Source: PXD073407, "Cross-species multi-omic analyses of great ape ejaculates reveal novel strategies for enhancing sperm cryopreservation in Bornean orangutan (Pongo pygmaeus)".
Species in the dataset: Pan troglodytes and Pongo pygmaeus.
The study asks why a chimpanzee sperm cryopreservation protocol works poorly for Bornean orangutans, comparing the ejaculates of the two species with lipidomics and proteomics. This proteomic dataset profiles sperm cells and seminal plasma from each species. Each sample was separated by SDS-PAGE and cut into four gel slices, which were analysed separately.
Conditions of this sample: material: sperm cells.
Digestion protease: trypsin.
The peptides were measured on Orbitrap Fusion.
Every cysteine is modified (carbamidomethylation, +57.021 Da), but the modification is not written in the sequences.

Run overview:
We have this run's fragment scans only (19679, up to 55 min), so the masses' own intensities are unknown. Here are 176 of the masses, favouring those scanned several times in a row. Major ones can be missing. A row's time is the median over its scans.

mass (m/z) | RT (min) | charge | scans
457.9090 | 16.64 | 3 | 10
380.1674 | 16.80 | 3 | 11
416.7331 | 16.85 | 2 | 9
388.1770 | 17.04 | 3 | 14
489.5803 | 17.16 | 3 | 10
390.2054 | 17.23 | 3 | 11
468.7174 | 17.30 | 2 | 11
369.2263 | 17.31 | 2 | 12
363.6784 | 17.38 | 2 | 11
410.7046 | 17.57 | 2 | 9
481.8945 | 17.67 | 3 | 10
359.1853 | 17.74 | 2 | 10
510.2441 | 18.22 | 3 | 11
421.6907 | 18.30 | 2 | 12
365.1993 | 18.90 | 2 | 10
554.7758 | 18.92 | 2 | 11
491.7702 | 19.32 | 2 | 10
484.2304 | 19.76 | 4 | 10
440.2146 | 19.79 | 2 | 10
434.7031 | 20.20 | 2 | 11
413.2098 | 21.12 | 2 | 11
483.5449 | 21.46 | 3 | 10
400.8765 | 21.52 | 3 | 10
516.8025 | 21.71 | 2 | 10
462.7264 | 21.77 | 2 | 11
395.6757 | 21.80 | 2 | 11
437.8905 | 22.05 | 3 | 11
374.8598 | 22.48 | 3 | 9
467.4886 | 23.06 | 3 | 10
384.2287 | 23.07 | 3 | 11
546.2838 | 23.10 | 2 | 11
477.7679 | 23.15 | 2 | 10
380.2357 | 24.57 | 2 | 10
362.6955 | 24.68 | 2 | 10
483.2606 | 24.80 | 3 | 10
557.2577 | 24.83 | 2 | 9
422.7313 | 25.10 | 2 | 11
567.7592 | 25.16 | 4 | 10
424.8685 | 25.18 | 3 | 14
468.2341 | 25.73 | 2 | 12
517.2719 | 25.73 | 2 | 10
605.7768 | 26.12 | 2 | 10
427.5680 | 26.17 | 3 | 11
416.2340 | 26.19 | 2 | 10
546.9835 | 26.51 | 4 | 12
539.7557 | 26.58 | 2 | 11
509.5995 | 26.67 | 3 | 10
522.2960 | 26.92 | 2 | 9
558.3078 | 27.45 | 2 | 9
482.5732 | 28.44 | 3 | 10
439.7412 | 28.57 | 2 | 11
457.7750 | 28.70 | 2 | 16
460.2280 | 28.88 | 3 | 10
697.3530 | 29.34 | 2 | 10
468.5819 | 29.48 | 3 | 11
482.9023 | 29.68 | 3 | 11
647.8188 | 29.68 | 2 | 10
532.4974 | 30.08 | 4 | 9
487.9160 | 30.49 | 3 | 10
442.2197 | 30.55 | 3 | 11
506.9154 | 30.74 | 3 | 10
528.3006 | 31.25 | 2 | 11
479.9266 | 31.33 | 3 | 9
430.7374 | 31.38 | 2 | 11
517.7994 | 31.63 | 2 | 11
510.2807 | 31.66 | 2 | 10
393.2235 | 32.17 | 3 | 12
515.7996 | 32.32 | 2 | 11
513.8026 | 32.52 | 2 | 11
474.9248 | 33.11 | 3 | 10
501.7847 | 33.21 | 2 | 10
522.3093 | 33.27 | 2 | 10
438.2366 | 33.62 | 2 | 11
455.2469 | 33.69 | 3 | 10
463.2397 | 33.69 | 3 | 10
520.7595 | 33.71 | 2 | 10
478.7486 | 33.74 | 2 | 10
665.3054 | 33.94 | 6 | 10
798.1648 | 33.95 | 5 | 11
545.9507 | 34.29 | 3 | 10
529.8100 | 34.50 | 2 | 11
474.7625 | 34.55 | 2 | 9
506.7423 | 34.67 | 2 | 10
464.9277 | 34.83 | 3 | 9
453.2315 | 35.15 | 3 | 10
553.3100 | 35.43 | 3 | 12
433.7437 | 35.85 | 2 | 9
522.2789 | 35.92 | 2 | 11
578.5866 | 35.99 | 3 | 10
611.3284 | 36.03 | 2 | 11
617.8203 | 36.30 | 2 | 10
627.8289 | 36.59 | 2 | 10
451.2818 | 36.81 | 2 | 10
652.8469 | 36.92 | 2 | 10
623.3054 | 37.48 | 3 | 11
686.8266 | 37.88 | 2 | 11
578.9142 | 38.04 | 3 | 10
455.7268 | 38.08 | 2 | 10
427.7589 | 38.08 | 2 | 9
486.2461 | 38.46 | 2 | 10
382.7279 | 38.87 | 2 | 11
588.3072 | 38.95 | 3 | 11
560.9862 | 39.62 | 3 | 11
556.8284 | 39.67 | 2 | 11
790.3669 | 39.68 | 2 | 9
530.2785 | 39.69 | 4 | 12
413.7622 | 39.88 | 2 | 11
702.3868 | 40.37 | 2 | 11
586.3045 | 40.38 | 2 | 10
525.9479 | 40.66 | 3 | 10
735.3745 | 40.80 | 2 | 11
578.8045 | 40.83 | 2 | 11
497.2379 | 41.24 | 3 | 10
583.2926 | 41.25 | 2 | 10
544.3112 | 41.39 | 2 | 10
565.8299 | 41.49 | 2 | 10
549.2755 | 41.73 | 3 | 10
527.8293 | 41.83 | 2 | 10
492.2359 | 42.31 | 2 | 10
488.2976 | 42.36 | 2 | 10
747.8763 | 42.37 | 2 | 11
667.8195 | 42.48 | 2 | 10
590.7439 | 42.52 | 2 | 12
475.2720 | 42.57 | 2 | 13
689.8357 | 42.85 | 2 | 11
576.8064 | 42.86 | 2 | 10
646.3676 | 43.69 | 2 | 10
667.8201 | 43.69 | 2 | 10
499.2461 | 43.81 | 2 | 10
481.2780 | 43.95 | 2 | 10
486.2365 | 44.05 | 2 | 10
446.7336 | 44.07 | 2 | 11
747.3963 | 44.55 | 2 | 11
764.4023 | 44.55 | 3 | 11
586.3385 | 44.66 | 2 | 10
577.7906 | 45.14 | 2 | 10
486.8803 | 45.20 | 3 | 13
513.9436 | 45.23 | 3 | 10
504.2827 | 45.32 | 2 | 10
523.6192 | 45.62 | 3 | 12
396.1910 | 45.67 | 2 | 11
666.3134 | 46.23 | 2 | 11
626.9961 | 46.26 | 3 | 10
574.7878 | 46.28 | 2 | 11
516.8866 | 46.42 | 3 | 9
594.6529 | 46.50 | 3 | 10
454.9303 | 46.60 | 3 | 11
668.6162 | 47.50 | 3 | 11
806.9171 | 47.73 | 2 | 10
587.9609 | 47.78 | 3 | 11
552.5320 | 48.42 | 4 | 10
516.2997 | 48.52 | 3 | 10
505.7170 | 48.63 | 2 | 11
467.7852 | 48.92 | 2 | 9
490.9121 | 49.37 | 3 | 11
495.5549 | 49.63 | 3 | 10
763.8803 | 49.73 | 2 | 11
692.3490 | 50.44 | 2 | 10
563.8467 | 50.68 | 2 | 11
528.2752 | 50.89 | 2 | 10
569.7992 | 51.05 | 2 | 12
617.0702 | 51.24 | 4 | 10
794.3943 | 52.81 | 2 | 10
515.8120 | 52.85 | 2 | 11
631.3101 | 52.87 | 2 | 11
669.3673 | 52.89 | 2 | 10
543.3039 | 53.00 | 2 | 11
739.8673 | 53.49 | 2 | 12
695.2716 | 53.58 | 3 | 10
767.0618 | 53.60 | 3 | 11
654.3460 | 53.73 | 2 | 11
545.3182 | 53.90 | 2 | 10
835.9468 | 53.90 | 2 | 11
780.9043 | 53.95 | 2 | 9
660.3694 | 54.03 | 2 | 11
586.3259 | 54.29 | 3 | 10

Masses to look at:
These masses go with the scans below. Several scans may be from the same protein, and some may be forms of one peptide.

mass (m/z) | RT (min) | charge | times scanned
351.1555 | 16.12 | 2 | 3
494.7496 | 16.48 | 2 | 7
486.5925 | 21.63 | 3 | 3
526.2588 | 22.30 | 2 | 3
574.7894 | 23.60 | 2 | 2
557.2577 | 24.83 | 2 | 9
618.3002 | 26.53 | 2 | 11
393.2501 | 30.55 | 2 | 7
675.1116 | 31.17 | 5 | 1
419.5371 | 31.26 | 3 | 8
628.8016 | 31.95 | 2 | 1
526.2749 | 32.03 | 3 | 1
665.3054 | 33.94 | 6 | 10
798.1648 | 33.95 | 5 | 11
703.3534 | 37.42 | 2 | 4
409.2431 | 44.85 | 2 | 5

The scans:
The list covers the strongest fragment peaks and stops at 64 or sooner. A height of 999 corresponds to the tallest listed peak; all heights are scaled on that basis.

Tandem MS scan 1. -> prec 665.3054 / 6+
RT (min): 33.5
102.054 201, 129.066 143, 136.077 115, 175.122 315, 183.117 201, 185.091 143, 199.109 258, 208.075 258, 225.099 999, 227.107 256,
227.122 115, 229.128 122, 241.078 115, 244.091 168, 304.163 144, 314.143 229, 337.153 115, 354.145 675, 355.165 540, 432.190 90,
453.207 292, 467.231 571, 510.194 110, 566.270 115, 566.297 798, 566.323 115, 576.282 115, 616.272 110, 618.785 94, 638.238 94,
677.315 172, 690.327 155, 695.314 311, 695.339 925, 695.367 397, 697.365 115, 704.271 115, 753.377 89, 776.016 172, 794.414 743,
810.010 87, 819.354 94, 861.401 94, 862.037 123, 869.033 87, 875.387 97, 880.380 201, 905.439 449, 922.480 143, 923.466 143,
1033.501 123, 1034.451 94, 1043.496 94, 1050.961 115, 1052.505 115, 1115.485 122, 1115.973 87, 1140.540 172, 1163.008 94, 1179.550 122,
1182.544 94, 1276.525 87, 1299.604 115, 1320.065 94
Sequence: SHEVYGQQLHGQEQGHHDQEEQGLSPEQVEVYER (0.99)
Source protein: Protamine-2 (PRM2, P35301, Pongo pygmaeus)
Identified fragments:
* 225.099 = b(2)
* 695.339 = y(5)
* 566.297 = y(4)
* 794.414 = y(6)
* 354.145 = b(3)
* 467.231 = y(3)
* 355.165 = internal-PEQ
* 905.439 = y(7)-NH3
* 175.122 = y(1)
* 453.207 = b(4)
* 227.107 = b(4)^2
* 880.380 = b(23)^3
* 677.315 = y(5)-H2O
* 304.163 = y(2)
* 185.091 = internal-SP
* 922.480 = y(7)
* 1033.501 = y(8)-H2O
* 1179.550 = b(10)
* 136.077 = imm. Y
* 337.153 = b(6)^2
* 566.270 = y(9)-NH3^2
* 510.194 = internal-HDQE
* 616.272 = b(5)
* 618.785 = b(11)^2
* 1034.451 = b(18)^2
* 1163.008 = b(20)^2
* 1320.065 = b(23)^2

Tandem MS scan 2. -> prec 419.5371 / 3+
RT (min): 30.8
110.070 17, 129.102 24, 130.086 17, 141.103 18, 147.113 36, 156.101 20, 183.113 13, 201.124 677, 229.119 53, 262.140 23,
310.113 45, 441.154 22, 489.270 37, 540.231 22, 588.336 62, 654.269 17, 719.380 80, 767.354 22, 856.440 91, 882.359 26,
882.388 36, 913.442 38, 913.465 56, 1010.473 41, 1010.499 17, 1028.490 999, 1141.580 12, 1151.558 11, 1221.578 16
Sequence: DIDGHMVNLDK (0.99)
Source protein: Phospholipid hydroperoxide glutathione peroxidase (GPX4, Q4AEH2, Pongo pygmaeus)
Identified fragments:
* 1028.490 = y(9)
* 201.124 = a(2)
* 856.440 = y(7)
* 719.380 = y(6)
* 588.336 = y(5)
* 913.465 = y(8)
* 229.119 = b(2)
* 1010.473 = y(9)-H2O
* 489.270 = y(4)
* 882.388 = b(8)
* 147.113 = y(1)
* 129.102 = y(1)-H2O
* 262.140 = y(2)
* 130.086 = y(1)-NH3
* 110.070 = imm. H
* 1141.580 = y(10)

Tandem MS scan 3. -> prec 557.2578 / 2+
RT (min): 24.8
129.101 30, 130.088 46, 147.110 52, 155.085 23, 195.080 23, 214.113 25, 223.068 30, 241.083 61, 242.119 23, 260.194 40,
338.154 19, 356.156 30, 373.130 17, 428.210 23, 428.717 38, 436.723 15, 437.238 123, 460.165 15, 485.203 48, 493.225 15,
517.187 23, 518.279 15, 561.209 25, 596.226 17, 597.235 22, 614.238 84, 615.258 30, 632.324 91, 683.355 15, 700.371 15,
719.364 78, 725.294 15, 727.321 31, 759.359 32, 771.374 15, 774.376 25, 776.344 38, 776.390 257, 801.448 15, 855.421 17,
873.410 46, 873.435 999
Sequence: [Gln->pyro-Glu]-QEPGSNEEIK (0.99)
Source protein: Phospholipid hydroperoxide glutathione peroxidase (GPX4, Q4AEH2, Pongo pygmaeus)
Identified fragments:
* 873.435 = y(8)
* 776.390 = y(7)
* 632.324 = y(5)
* 614.238 = internal-PGSNEE
* 719.364 = y(6)
* 241.083 = b(2)
* 485.203 = internal-PGSNE
* 130.088 = y(1)-NH3
* 260.194 = y(2)
* 759.359 = y(7)-NH3
* 129.101 = y(1)-H2O
* 223.068 = b(2)-H2O
* 356.156 = internal-PGSN
* 428.210 = y(8)-H2O^2
* 596.226 = b(6)
* 855.421 = y(8)-H2O
* 460.165 = internal-SNEE
* 493.225 = y(9)-NH3^2
* 518.279 = y(4)

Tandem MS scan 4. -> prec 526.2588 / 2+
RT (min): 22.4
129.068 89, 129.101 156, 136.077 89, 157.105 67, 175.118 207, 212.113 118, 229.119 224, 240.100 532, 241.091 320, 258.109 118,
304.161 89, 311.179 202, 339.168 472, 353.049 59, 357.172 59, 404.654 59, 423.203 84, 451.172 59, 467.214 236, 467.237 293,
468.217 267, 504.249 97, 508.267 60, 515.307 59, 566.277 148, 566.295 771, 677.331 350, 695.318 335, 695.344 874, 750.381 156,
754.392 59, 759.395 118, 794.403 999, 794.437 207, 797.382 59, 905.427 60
Relative to scan 1, the neutral mass is about 2935.29 Da lighter. Recurring here: scan 1's y(1), y(2), y(4), y(5) and y(6).
Sequence: EQVEVYER (0.99)
Source protein: Protamine-2 (PRM2, P35301, Pongo pygmaeus)
Identified fragments:
* 794.403 = y(6)
* 695.344 = y(5)
* 566.295 = y(4)
* 240.100 = b(2)-H2O
* 339.168 = b(3)-H2O
* 677.331 = y(5)-H2O
* 468.217 = b(4)-H2O
* 229.119 = internal-VE
* 175.118 = y(1)
* 258.109 = b(2)
* 304.161 = y(2)
* 136.077 = imm. Y
* 905.427 = y(7)-NH3
* 357.172 = b(3)

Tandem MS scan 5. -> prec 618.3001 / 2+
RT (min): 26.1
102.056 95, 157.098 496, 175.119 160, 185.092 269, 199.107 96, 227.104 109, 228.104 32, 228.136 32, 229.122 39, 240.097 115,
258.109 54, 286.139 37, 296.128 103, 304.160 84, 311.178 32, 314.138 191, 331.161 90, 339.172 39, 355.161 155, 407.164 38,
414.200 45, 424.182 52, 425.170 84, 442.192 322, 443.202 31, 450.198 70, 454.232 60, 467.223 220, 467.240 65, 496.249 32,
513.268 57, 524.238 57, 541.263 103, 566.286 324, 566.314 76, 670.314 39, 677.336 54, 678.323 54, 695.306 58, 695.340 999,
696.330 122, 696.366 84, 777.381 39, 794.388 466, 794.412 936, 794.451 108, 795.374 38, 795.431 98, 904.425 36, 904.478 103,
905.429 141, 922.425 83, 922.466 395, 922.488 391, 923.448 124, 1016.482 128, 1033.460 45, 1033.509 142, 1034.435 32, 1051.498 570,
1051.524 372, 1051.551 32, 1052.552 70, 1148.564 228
Against scan 4, this peptide measures about 184.08 Da heavier. Shared peaks include scan 4's y(1), y(2), y(4), y(5) and y(6). Shifted by that mass: scan 4's b(2) to 442.192 (b(4) here), b(3) to 541.263 (b(5) here).
Sequence: SPEQVEVYER (0.99)
Source protein: Protamine-2 (PRM2, P35301, Pongo pygmaeus)
Identified fragments:
* 695.340 = y(5)
* 794.412 = y(6)
* 1051.498 = y(8)
* 157.098 = a(2)
* 922.466 = y(7)
* 566.286 = y(4)
* 442.192 = b(4)
* 185.092 = b(2)
* 1148.564 = y(9)
* 467.223 = y(3)
* 314.138 = b(3)
* 175.119 = y(1)
* 355.161 = internal-PEQ
* 1033.509 = y(8)-H2O
* 905.429 = y(7)-NH3
* 240.097 = internal-EQ-H2O
* 227.104 = internal-PE
* 296.128 = b(3)-H2O
* 541.263 = b(5)
* 199.107 = internal-PE-CO
* 102.056 = imm. E
* 304.160 = y(2)
* 425.170 = b(4)-NH3
* 450.198 = y(3)-NH3
* 454.232 = internal-PEQV
* 513.268 = a(5)
* 524.238 = b(5)-NH3
* 258.109 = internal-EQ
* 677.336 = y(5)-H2O
* 424.182 = b(4)-H2O
* 414.200 = a(4)
* 339.172 = y(5)-H2O^2
* 670.314 = b(6)
* 777.381 = y(6)-NH3
* 286.139 = a(3)
* 228.136 = internal-QV

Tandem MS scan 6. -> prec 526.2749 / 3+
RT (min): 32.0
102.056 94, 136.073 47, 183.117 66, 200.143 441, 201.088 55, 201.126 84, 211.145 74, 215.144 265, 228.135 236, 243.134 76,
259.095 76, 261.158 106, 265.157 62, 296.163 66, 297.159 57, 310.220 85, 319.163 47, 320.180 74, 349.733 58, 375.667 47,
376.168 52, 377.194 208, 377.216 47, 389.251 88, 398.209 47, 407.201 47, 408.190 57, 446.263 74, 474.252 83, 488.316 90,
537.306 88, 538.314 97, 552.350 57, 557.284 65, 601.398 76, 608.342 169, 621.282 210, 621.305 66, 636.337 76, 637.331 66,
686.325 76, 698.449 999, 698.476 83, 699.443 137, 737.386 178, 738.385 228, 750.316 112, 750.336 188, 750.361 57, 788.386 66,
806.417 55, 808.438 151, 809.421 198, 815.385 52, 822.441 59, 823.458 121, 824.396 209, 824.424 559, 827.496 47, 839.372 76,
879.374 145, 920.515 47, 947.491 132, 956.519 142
Sequence: RYGPM[Oxidation]EEPLVIEK (0.99)
Source protein: Phospholipid hydroperoxide glutathione peroxidase (GPX4, Q4AEH2, Pongo pygmaeus)
Identified fragments:
* 698.449 = y(6)
* 621.282 = b(5)
* 377.194 = b(3)
* 879.374 = b(7)
* 956.519 = y(8)
* 750.316 = b(6)
* 102.056 = imm. E
* 488.316 = y(4)
* 474.252 = b(4)
* 601.398 = y(5)
* 320.180 = b(2)
* 557.284 = b(5)-CH4SO
* 349.733 = y(6)^2
* 136.073 = imm. Y
* 375.667 = b(6)^2
* 827.496 = y(7)
Looks chimeric with: EIAEAYLGGK/2 at m/z 525.78, with b(2) 243.134, y(3) 261.158, y(5) 537.306, y(6) 608.342, y(7) 737.386

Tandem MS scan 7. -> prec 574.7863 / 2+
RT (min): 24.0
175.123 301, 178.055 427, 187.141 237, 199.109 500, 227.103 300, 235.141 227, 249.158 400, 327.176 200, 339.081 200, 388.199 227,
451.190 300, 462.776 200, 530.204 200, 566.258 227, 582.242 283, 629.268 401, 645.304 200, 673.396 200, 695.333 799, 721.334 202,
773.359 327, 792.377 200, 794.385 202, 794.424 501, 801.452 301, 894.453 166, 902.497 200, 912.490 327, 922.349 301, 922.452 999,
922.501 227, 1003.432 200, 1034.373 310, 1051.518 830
Sequence: PEQVEVYER (0.30)
Source protein: Protamine-2 (PRM2, P35301, Pongo pygmaeus), if the peptide is right
Identified fragments:
* 922.452 = y(7)
* 1051.518 = y(8)
* 695.333 = y(5)
* 199.109 = a(2)
* 227.103 = b(2)
* 566.258 = p-NH3^2

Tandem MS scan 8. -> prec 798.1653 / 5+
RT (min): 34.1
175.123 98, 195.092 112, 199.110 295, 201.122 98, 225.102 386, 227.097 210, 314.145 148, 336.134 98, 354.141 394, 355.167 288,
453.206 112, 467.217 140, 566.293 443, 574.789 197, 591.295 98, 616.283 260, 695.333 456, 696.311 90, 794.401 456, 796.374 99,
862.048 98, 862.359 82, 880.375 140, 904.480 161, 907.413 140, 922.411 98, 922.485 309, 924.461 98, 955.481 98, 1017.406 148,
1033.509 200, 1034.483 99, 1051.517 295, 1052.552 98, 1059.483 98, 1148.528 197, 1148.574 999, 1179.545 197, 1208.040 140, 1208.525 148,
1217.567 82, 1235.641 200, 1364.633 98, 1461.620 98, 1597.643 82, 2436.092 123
The same neutral mass as scan 1, in a different charge state. The peaks in common include that scan's b(3), b(4), b(5), b(10), b(23)^3, y(4), y(5) and y(6).
Sequence: SHEVYGQQLHGQEQGHHDQEEQGLSPEQVEVYER (0.90)
Source protein: Protamine-2 (PRM2, P35301, Pongo pygmaeus)
Identified fragments:
* 1148.574 = y(9)
* 695.333 = y(5)
* 794.401 = y(6)
* 566.293 = y(4)
* 354.141 = b(3)
* 225.102 = b(2)
* 1051.517 = y(8)
* 616.283 = b(5)
* 1033.509 = y(8)-H2O
* 574.789 = y(9)^2
* 1179.545 = b(10)
* 314.145 = internal-GQQ
* 880.375 = b(23)^3
* 467.217 = y(3)
* 453.206 = b(4)
* 1034.483 = y(8)-NH3
* 201.122 = internal-LS
* 336.134 = b(3)-H2O
* 1364.633 = b(12)
* 1217.567 = y(10)-H2O

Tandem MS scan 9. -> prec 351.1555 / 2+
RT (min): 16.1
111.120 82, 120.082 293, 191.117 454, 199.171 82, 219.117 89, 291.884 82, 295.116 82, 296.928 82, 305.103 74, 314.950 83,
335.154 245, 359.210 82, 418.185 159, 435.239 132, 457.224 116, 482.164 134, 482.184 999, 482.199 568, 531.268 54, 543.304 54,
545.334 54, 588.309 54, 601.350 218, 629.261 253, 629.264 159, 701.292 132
Sequence: unassigned

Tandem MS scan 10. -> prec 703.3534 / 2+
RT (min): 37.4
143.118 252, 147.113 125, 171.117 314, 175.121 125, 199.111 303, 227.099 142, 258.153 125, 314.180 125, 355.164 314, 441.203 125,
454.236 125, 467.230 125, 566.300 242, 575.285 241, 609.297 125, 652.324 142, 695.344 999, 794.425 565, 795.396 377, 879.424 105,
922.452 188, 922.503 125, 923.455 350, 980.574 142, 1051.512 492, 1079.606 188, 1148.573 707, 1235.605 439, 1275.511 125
Against scan 5, the neutral mass is about 170.11 Da heavier. Shared peaks include scan 5's y(1), y(3), y(5), y(8) and y(9).
Sequence: GLSPEQVEVYER (0.98)
Source protein: Protamine-2 (PRM2, P35301, Pongo pygmaeus)
Identified fragments:
* 695.344 = y(5)
* 1148.573 = y(9)
* 1051.512 = y(8)
* 1235.605 = y(10)
* 171.117 = b(2)
* 355.164 = internal-PEQ
* 143.118 = a(2)
* 566.300 = y(4)
* 175.121 = y(1)
* 454.236 = internal-PEQV
* 467.230 = y(3)
* 609.297 = y(10)-H2O^2

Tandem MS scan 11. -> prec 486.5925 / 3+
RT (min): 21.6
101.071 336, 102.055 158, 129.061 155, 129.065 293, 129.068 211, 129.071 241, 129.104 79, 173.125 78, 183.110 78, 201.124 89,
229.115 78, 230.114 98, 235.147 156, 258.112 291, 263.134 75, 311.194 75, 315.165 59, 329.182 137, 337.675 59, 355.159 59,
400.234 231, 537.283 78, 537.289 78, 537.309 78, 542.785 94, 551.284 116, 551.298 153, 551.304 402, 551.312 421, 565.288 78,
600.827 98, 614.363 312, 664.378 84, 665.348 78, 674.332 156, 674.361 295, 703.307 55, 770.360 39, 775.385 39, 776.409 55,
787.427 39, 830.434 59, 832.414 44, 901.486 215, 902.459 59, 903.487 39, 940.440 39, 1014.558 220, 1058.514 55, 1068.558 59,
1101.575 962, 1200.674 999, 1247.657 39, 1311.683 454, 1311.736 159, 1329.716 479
Sequence: none found

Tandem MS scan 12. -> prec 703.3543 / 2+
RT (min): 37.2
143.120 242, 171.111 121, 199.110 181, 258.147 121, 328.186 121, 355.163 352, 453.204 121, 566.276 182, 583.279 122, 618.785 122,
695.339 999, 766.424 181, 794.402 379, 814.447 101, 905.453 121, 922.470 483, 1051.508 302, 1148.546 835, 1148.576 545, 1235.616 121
The same precursor as scan 10 and at about the same time. The peaks in common include that scan's b(2), y(5) and y(8).
Sequence: GLSPEQVEVYER (0.99)
Source protein: Protamine-2 (PRM2, P35301, Pongo pygmaeus)
Identified fragments:
* 695.339 = y(5)
* 1148.546 = y(9)
* 922.470 = y(7)
* 794.402 = y(6)
* 355.163 = internal-PEQ
* 1051.508 = y(8)
* 143.120 = a(2)
* 566.276 = y(9)-NH3^2
* 171.111 = b(2)
* 258.147 = b(3)
* 328.186 = internal-VEV
* 905.453 = y(7)-NH3

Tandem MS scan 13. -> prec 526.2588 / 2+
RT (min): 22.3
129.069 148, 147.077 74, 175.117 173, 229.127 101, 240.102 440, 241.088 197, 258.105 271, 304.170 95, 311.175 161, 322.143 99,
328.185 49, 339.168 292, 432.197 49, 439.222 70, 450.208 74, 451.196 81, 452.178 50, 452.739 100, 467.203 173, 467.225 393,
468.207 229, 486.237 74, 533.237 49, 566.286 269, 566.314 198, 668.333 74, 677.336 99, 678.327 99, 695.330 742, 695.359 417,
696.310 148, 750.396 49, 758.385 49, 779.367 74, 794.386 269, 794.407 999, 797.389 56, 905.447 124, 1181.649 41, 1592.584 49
Same precursor as scan 4 and at about the same time. The peaks in common include scan 4's b(2), y(1), y(4), y(5) and y(6).
Sequence: EQVEVYER (0.99)
Source protein: Protamine-2 (PRM2, P35301, Pongo pygmaeus)
Identified fragments:
* 794.407 = y(6)
* 695.330 = y(5)
* 467.225 = y(3)
* 339.168 = b(3)-H2O
* 258.105 = b(2)
* 566.286 = y(4)
* 468.207 = b(4)-H2O
* 175.117 = y(1)
* 328.185 = internal-VEV

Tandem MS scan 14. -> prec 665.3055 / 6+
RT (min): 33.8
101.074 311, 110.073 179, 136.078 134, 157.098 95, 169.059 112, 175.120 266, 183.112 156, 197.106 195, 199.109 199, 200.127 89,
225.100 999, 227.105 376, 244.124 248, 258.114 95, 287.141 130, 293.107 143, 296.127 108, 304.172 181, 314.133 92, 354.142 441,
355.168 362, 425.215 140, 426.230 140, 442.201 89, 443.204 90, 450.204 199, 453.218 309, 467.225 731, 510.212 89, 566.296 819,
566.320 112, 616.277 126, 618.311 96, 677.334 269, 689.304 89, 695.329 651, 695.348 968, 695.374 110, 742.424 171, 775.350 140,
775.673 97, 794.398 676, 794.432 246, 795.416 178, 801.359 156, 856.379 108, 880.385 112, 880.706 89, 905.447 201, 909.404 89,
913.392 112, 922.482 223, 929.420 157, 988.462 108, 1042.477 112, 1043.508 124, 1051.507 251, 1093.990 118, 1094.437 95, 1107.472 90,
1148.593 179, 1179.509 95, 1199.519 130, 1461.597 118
Same precursor as scan 1 and at about the same time. Recurring here: scan 1's b(5), b(23)^3, y(1), y(3), y(4), y(5), y(6) and y(7).
Sequence: SHEVYGQQLHGQEQGHHDQEEQGLSPEQVEVYER (0.90)
Source protein: Protamine-2 (PRM2, P35301, Pongo pygmaeus)
Identified fragments:
* 225.100 = b(2)
* 566.296 = y(4)
* 467.225 = y(3)
* 794.398 = y(6)
* 695.329 = y(5)
* 354.142 = b(3)
* 227.105 = b(4)^2
* 453.218 = y(7)-NH3^2
* 677.334 = y(5)-H2O
* 175.120 = y(1)
* 1051.507 = y(8)
* 922.482 = y(7)
* 905.447 = y(7)-NH3
* 450.204 = y(3)-NH3
* 197.106 = a(2)
* 110.073 = imm. H
* 929.420 = b(8)
* 801.359 = b(7)
* 136.078 = imm. Y
* 287.141 = y(2)-NH3
* 616.277 = b(5)
* 880.385 = b(23)^3
* 1042.477 = b(9)
* 775.673 = b(20)^3
* 618.311 = y(10)^2

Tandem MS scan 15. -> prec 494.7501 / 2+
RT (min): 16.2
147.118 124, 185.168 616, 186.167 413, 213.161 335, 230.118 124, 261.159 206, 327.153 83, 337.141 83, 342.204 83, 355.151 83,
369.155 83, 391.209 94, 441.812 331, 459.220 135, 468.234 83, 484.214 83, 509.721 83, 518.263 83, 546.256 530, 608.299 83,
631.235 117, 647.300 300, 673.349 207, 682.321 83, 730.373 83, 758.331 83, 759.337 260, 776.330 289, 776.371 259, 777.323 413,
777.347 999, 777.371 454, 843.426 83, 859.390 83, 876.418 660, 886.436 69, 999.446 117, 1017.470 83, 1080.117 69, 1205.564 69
Sequence: LVEEQENK (0.95)
Source protein: F-actin-capping protein subunit alpha (CAPZA3, G2HI32, Pan troglodytes)
Identified fragments:
* 185.168 = a(2)
* 213.161 = b(2)
* 647.300 = y(5)
* 776.330 = y(6)
* 261.159 = y(2)
* 342.204 = b(3)
* 518.263 = y(4)
* 758.331 = y(6)-H2O

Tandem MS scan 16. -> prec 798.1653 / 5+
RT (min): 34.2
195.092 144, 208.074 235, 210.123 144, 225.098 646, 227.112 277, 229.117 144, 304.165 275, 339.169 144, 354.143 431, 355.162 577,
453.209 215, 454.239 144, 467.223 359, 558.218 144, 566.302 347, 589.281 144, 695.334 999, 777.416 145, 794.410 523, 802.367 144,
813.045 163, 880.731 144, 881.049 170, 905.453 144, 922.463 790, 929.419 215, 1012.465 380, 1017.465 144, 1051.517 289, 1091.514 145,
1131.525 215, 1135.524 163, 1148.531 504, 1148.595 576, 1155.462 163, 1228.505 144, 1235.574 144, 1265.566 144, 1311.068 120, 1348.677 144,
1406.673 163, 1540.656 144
Same precursor as scan 8 and at about the same time. Shared peaks include that scan's b(2), b(3), b(4), y(3), y(4), y(5), y(6) and y(8).
Sequence: SHEVYGQQLHGQEQGHHDQEEQGLSPEQVEVYER (0.90)
Source protein: Protamine-2 (PRM2, P35301, Pongo pygmaeus)
Identified fragments:
* 695.334 = y(5)
* 922.463 = y(7)
* 225.098 = b(2)
* 355.162 = internal-PEQ
* 794.410 = y(6)
* 354.143 = b(3)
* 467.223 = y(3)
* 566.302 = y(4)
* 1051.517 = y(8)
* 227.112 = b(4)^2
* 304.165 = y(2)
* 453.209 = b(4)
* 929.419 = b(8)
* 1131.525 = y(9)-NH3
* 339.169 = y(5)-H2O^2
* 802.367 = b(14)-H2O^2
* 905.453 = y(7)-NH3
* 1235.574 = y(10)
* 1348.677 = y(11)
* 1311.068 = b(23)-H2O^2

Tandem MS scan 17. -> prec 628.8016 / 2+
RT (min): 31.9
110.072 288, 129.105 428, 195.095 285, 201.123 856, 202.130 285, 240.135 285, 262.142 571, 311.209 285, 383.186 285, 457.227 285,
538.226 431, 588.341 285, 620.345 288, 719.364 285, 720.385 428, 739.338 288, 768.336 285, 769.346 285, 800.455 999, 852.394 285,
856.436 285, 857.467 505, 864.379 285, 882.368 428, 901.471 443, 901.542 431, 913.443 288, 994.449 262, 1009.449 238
The same neutral mass as scan 2, in a different charge state. The peaks in common include scan 2's b(8), y(2), y(5), y(6) and y(7).
Sequence: DIDGHMVNLDK (0.99)
Source protein: Phospholipid hydroperoxide glutathione peroxidase (GPX4, Q4AEH2, Pongo pygmaeus)
Identified fragments:
* 201.123 = a(2)
* 262.142 = y(2)
* 538.226 = b(5)
* 882.368 = b(8)
* 110.072 = imm. H
* 913.443 = y(8)
* 457.227 = y(8)^2
* 588.341 = y(5)
* 719.364 = y(6)
* 768.336 = b(7)
* 769.346 = b(7)+i
* 856.436 = y(7)
* 864.379 = b(8)-H2O

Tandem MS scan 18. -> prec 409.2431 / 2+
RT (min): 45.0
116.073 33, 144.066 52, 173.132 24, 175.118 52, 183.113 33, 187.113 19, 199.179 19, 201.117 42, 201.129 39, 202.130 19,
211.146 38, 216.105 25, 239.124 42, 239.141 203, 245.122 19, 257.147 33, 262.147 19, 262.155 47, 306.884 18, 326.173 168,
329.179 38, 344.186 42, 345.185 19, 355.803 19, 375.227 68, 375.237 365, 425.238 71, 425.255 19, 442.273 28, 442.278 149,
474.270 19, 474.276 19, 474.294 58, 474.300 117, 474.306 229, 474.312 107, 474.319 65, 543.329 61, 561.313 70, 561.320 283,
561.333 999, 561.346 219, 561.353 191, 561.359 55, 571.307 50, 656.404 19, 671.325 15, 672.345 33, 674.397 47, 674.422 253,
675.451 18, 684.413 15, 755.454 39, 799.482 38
Sequence: [Acetyl]-TLSVLSR (0.99)
Source protein: F-actin-capping protein subunit alpha (CAPZA3, G2HI32, Pan troglodytes)
Identified fragments:
* 561.333 = y(5)
* 375.237 = y(3)
* 674.422 = y(6)
* 474.306 = y(4)
* 239.141 = b(2)-H2O
* 326.173 = b(3)-H2O
* 425.238 = b(4)-H2O
* 543.329 = y(5)-H2O
* 144.066 = b(1)
* 175.118 = y(1)
* 344.186 = b(3)
* 257.147 = b(2)
* 245.122 = y(2)-NH3
* 262.147 = y(2)
* 656.404 = y(6)-H2O

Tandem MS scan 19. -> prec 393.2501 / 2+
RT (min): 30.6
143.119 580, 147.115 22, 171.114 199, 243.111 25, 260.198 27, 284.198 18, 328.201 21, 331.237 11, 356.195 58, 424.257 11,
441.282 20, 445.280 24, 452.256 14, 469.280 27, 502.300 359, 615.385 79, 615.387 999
Sequence: GILGNAIK (0.99)
Source protein: Phospholipid hydroperoxide glutathione peroxidase (GPX4, Q4AEH2, Pongo pygmaeus)
Identified fragments:
* 143.119 = a(2)
* 502.300 = y(5)
* 171.114 = b(2)
* 615.385 = y(6)
* 356.195 = internal-LGNA
* 260.198 = y(2)
* 243.111 = internal-GNA
* 445.280 = y(4)
* 147.115 = y(1)
* 284.198 = b(3)
* 331.237 = y(3)

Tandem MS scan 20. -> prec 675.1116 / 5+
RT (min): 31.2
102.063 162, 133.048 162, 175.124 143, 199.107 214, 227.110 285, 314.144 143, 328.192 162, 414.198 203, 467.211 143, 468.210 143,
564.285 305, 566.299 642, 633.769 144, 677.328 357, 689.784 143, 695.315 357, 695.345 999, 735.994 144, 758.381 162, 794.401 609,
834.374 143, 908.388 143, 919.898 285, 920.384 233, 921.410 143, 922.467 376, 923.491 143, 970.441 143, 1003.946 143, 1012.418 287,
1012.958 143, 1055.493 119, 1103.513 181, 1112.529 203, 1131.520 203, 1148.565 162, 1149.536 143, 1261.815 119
Relative to scan 1, this peptide measures about 615.27 Da lighter. Recurring here: scan 1's y(4), y(5), y(6) and y(7). Moved by the same mass, divided by the ion's charge: scan 1's b(10) to 564.285 (b(5) here), b(23)^2 to 1012.418 (b(18)^2 here).
Sequence: GQQLHGQEQGHHDQEEQGLSPEQVEVYER (0.90)
Source protein: Protamine-2 (PRM2, P35301, Pongo pygmaeus)
Identified fragments:
* 695.345 = y(5)
* 566.299 = y(4)
* 794.401 = y(6)
* 922.467 = y(7)
* 677.328 = y(5)-H2O
* 564.285 = b(5)
* 1012.418 = b(18)^2
* 919.898 = b(16)^2
* 1131.520 = y(9)-NH3
* 758.381 = y(13)-H2O^2
* 1148.565 = y(9)
* 314.144 = b(3)

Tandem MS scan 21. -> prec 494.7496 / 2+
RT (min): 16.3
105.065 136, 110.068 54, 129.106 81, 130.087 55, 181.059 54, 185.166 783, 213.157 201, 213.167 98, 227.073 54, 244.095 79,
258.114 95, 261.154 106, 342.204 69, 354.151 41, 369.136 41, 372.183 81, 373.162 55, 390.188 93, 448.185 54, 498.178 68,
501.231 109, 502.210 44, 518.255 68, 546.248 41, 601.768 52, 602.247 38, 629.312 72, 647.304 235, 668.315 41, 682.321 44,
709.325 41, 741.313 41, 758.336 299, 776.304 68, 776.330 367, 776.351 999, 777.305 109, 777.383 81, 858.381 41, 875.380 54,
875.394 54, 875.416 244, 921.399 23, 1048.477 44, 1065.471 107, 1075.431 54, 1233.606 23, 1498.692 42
Same precursor as scan 15 and at about the same time. Recurring here: scan 15's b(2), b(3), y(2), y(4) and y(5).
Sequence: LVEEQENK (0.99)
Source protein: F-actin-capping protein subunit alpha (CAPZA3, G2HI32, Pan troglodytes)
Identified fragments:
* 776.351 = y(6)
* 185.166 = a(2)
* 758.336 = y(6)-H2O
* 875.416 = y(7)
* 647.304 = y(5)
* 213.157 = b(2)
* 501.231 = y(4)-NH3
* 261.154 = y(2)
* 372.183 = y(3)-H2O
* 244.095 = internal-EN
* 342.204 = b(3)
* 518.255 = y(4)
* 130.087 = y(1)-NH3
* 858.381 = y(7)-NH3

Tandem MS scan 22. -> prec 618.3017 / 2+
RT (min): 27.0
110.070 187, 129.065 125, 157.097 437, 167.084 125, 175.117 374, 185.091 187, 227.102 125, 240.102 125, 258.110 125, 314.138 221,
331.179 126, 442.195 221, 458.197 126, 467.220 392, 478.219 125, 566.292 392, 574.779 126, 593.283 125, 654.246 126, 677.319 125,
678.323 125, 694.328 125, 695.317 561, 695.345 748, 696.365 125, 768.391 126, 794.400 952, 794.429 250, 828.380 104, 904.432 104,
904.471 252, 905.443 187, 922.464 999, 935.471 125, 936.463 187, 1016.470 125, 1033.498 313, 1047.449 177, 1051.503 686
The same precursor as scan 5. Shared peaks include that scan's b(4), y(1), y(3), y(4), y(5), y(6), y(7) and y(8).
Sequence: SPEQVEVYER (0.99)
Source protein: Protamine-2 (PRM2, P35301, Pongo pygmaeus)
Identified fragments:
* 922.464 = y(7)
* 794.400 = y(6)
* 695.345 = y(5)
* 1051.503 = y(8)
* 157.097 = a(2)
* 566.292 = y(4)
* 467.220 = y(3)
* 175.117 = y(1)
* 1033.498 = y(8)-H2O
* 314.138 = b(3)
* 442.195 = b(4)
* 185.091 = b(2)
* 905.443 = y(7)-NH3
* 574.779 = y(9)^2
* 167.084 = b(2)-H2O
* 227.102 = internal-PE
* 258.110 = internal-EQ
* 677.319 = y(5)-H2O

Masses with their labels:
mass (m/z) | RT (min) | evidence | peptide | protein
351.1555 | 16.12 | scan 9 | unassigned | -
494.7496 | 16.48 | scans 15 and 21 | LVEEQENK | CAPZA3
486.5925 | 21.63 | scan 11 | unassigned | -
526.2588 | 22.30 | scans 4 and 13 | EQVEVYER | PRM2
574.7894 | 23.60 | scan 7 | PEQVEVYER (only a guess) | PRM2, if the peptide is right
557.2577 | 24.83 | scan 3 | [Gln->pyro-Glu]-QEPGSNEEIK | GPX4
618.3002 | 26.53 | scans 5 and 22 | SPEQVEVYER | PRM2
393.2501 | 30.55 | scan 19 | GILGNAIK | GPX4
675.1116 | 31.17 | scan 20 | GQQLHGQEQGHHDQEEQGLSPEQVEVYER | PRM2
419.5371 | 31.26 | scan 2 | DIDGHMVNLDK | GPX4
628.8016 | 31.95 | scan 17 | DIDGHMVNLDK | GPX4
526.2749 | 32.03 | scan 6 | RYGPM[Oxidation]EEPLVIEK | GPX4
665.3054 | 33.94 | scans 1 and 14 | SHEVYGQQLHGQEQGHHDQEEQGLSPEQVEVYER | PRM2
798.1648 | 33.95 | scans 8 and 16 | SHEVYGQQLHGQEQGHHDQEEQGLSPEQVEVYER | PRM2
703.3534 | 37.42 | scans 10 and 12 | GLSPEQVEVYER | PRM2
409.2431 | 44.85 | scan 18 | [Acetyl]-TLSVLSR | CAPZA3

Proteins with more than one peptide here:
- Scans 1, 4, 5, 8, 10, 12, 13, 14, 16, 20 and 22: 5 peptides of Protamine-2 (PRM2, P35301, Pongo pygmaeus). These scans cover residues 13-46 of its 102 residues. Scan 7 may belong here too.
- Scans 2, 3, 6, 17 and 19: 4 peptides of Phospholipid hydroperoxide glutathione peroxidase (GPX4, Q4AEH2, Pongo pygmaeus). These scans cover residues 48-58, 108-117, 155-162 and 179-191 of its 197 residues.
- Scans 15, 18 and 21: 2 peptides of F-actin-capping protein subunit alpha (CAPZA3, G2HI32, Pan troglodytes). These scans cover residues 2-8 and 228-235 of its 299 residues.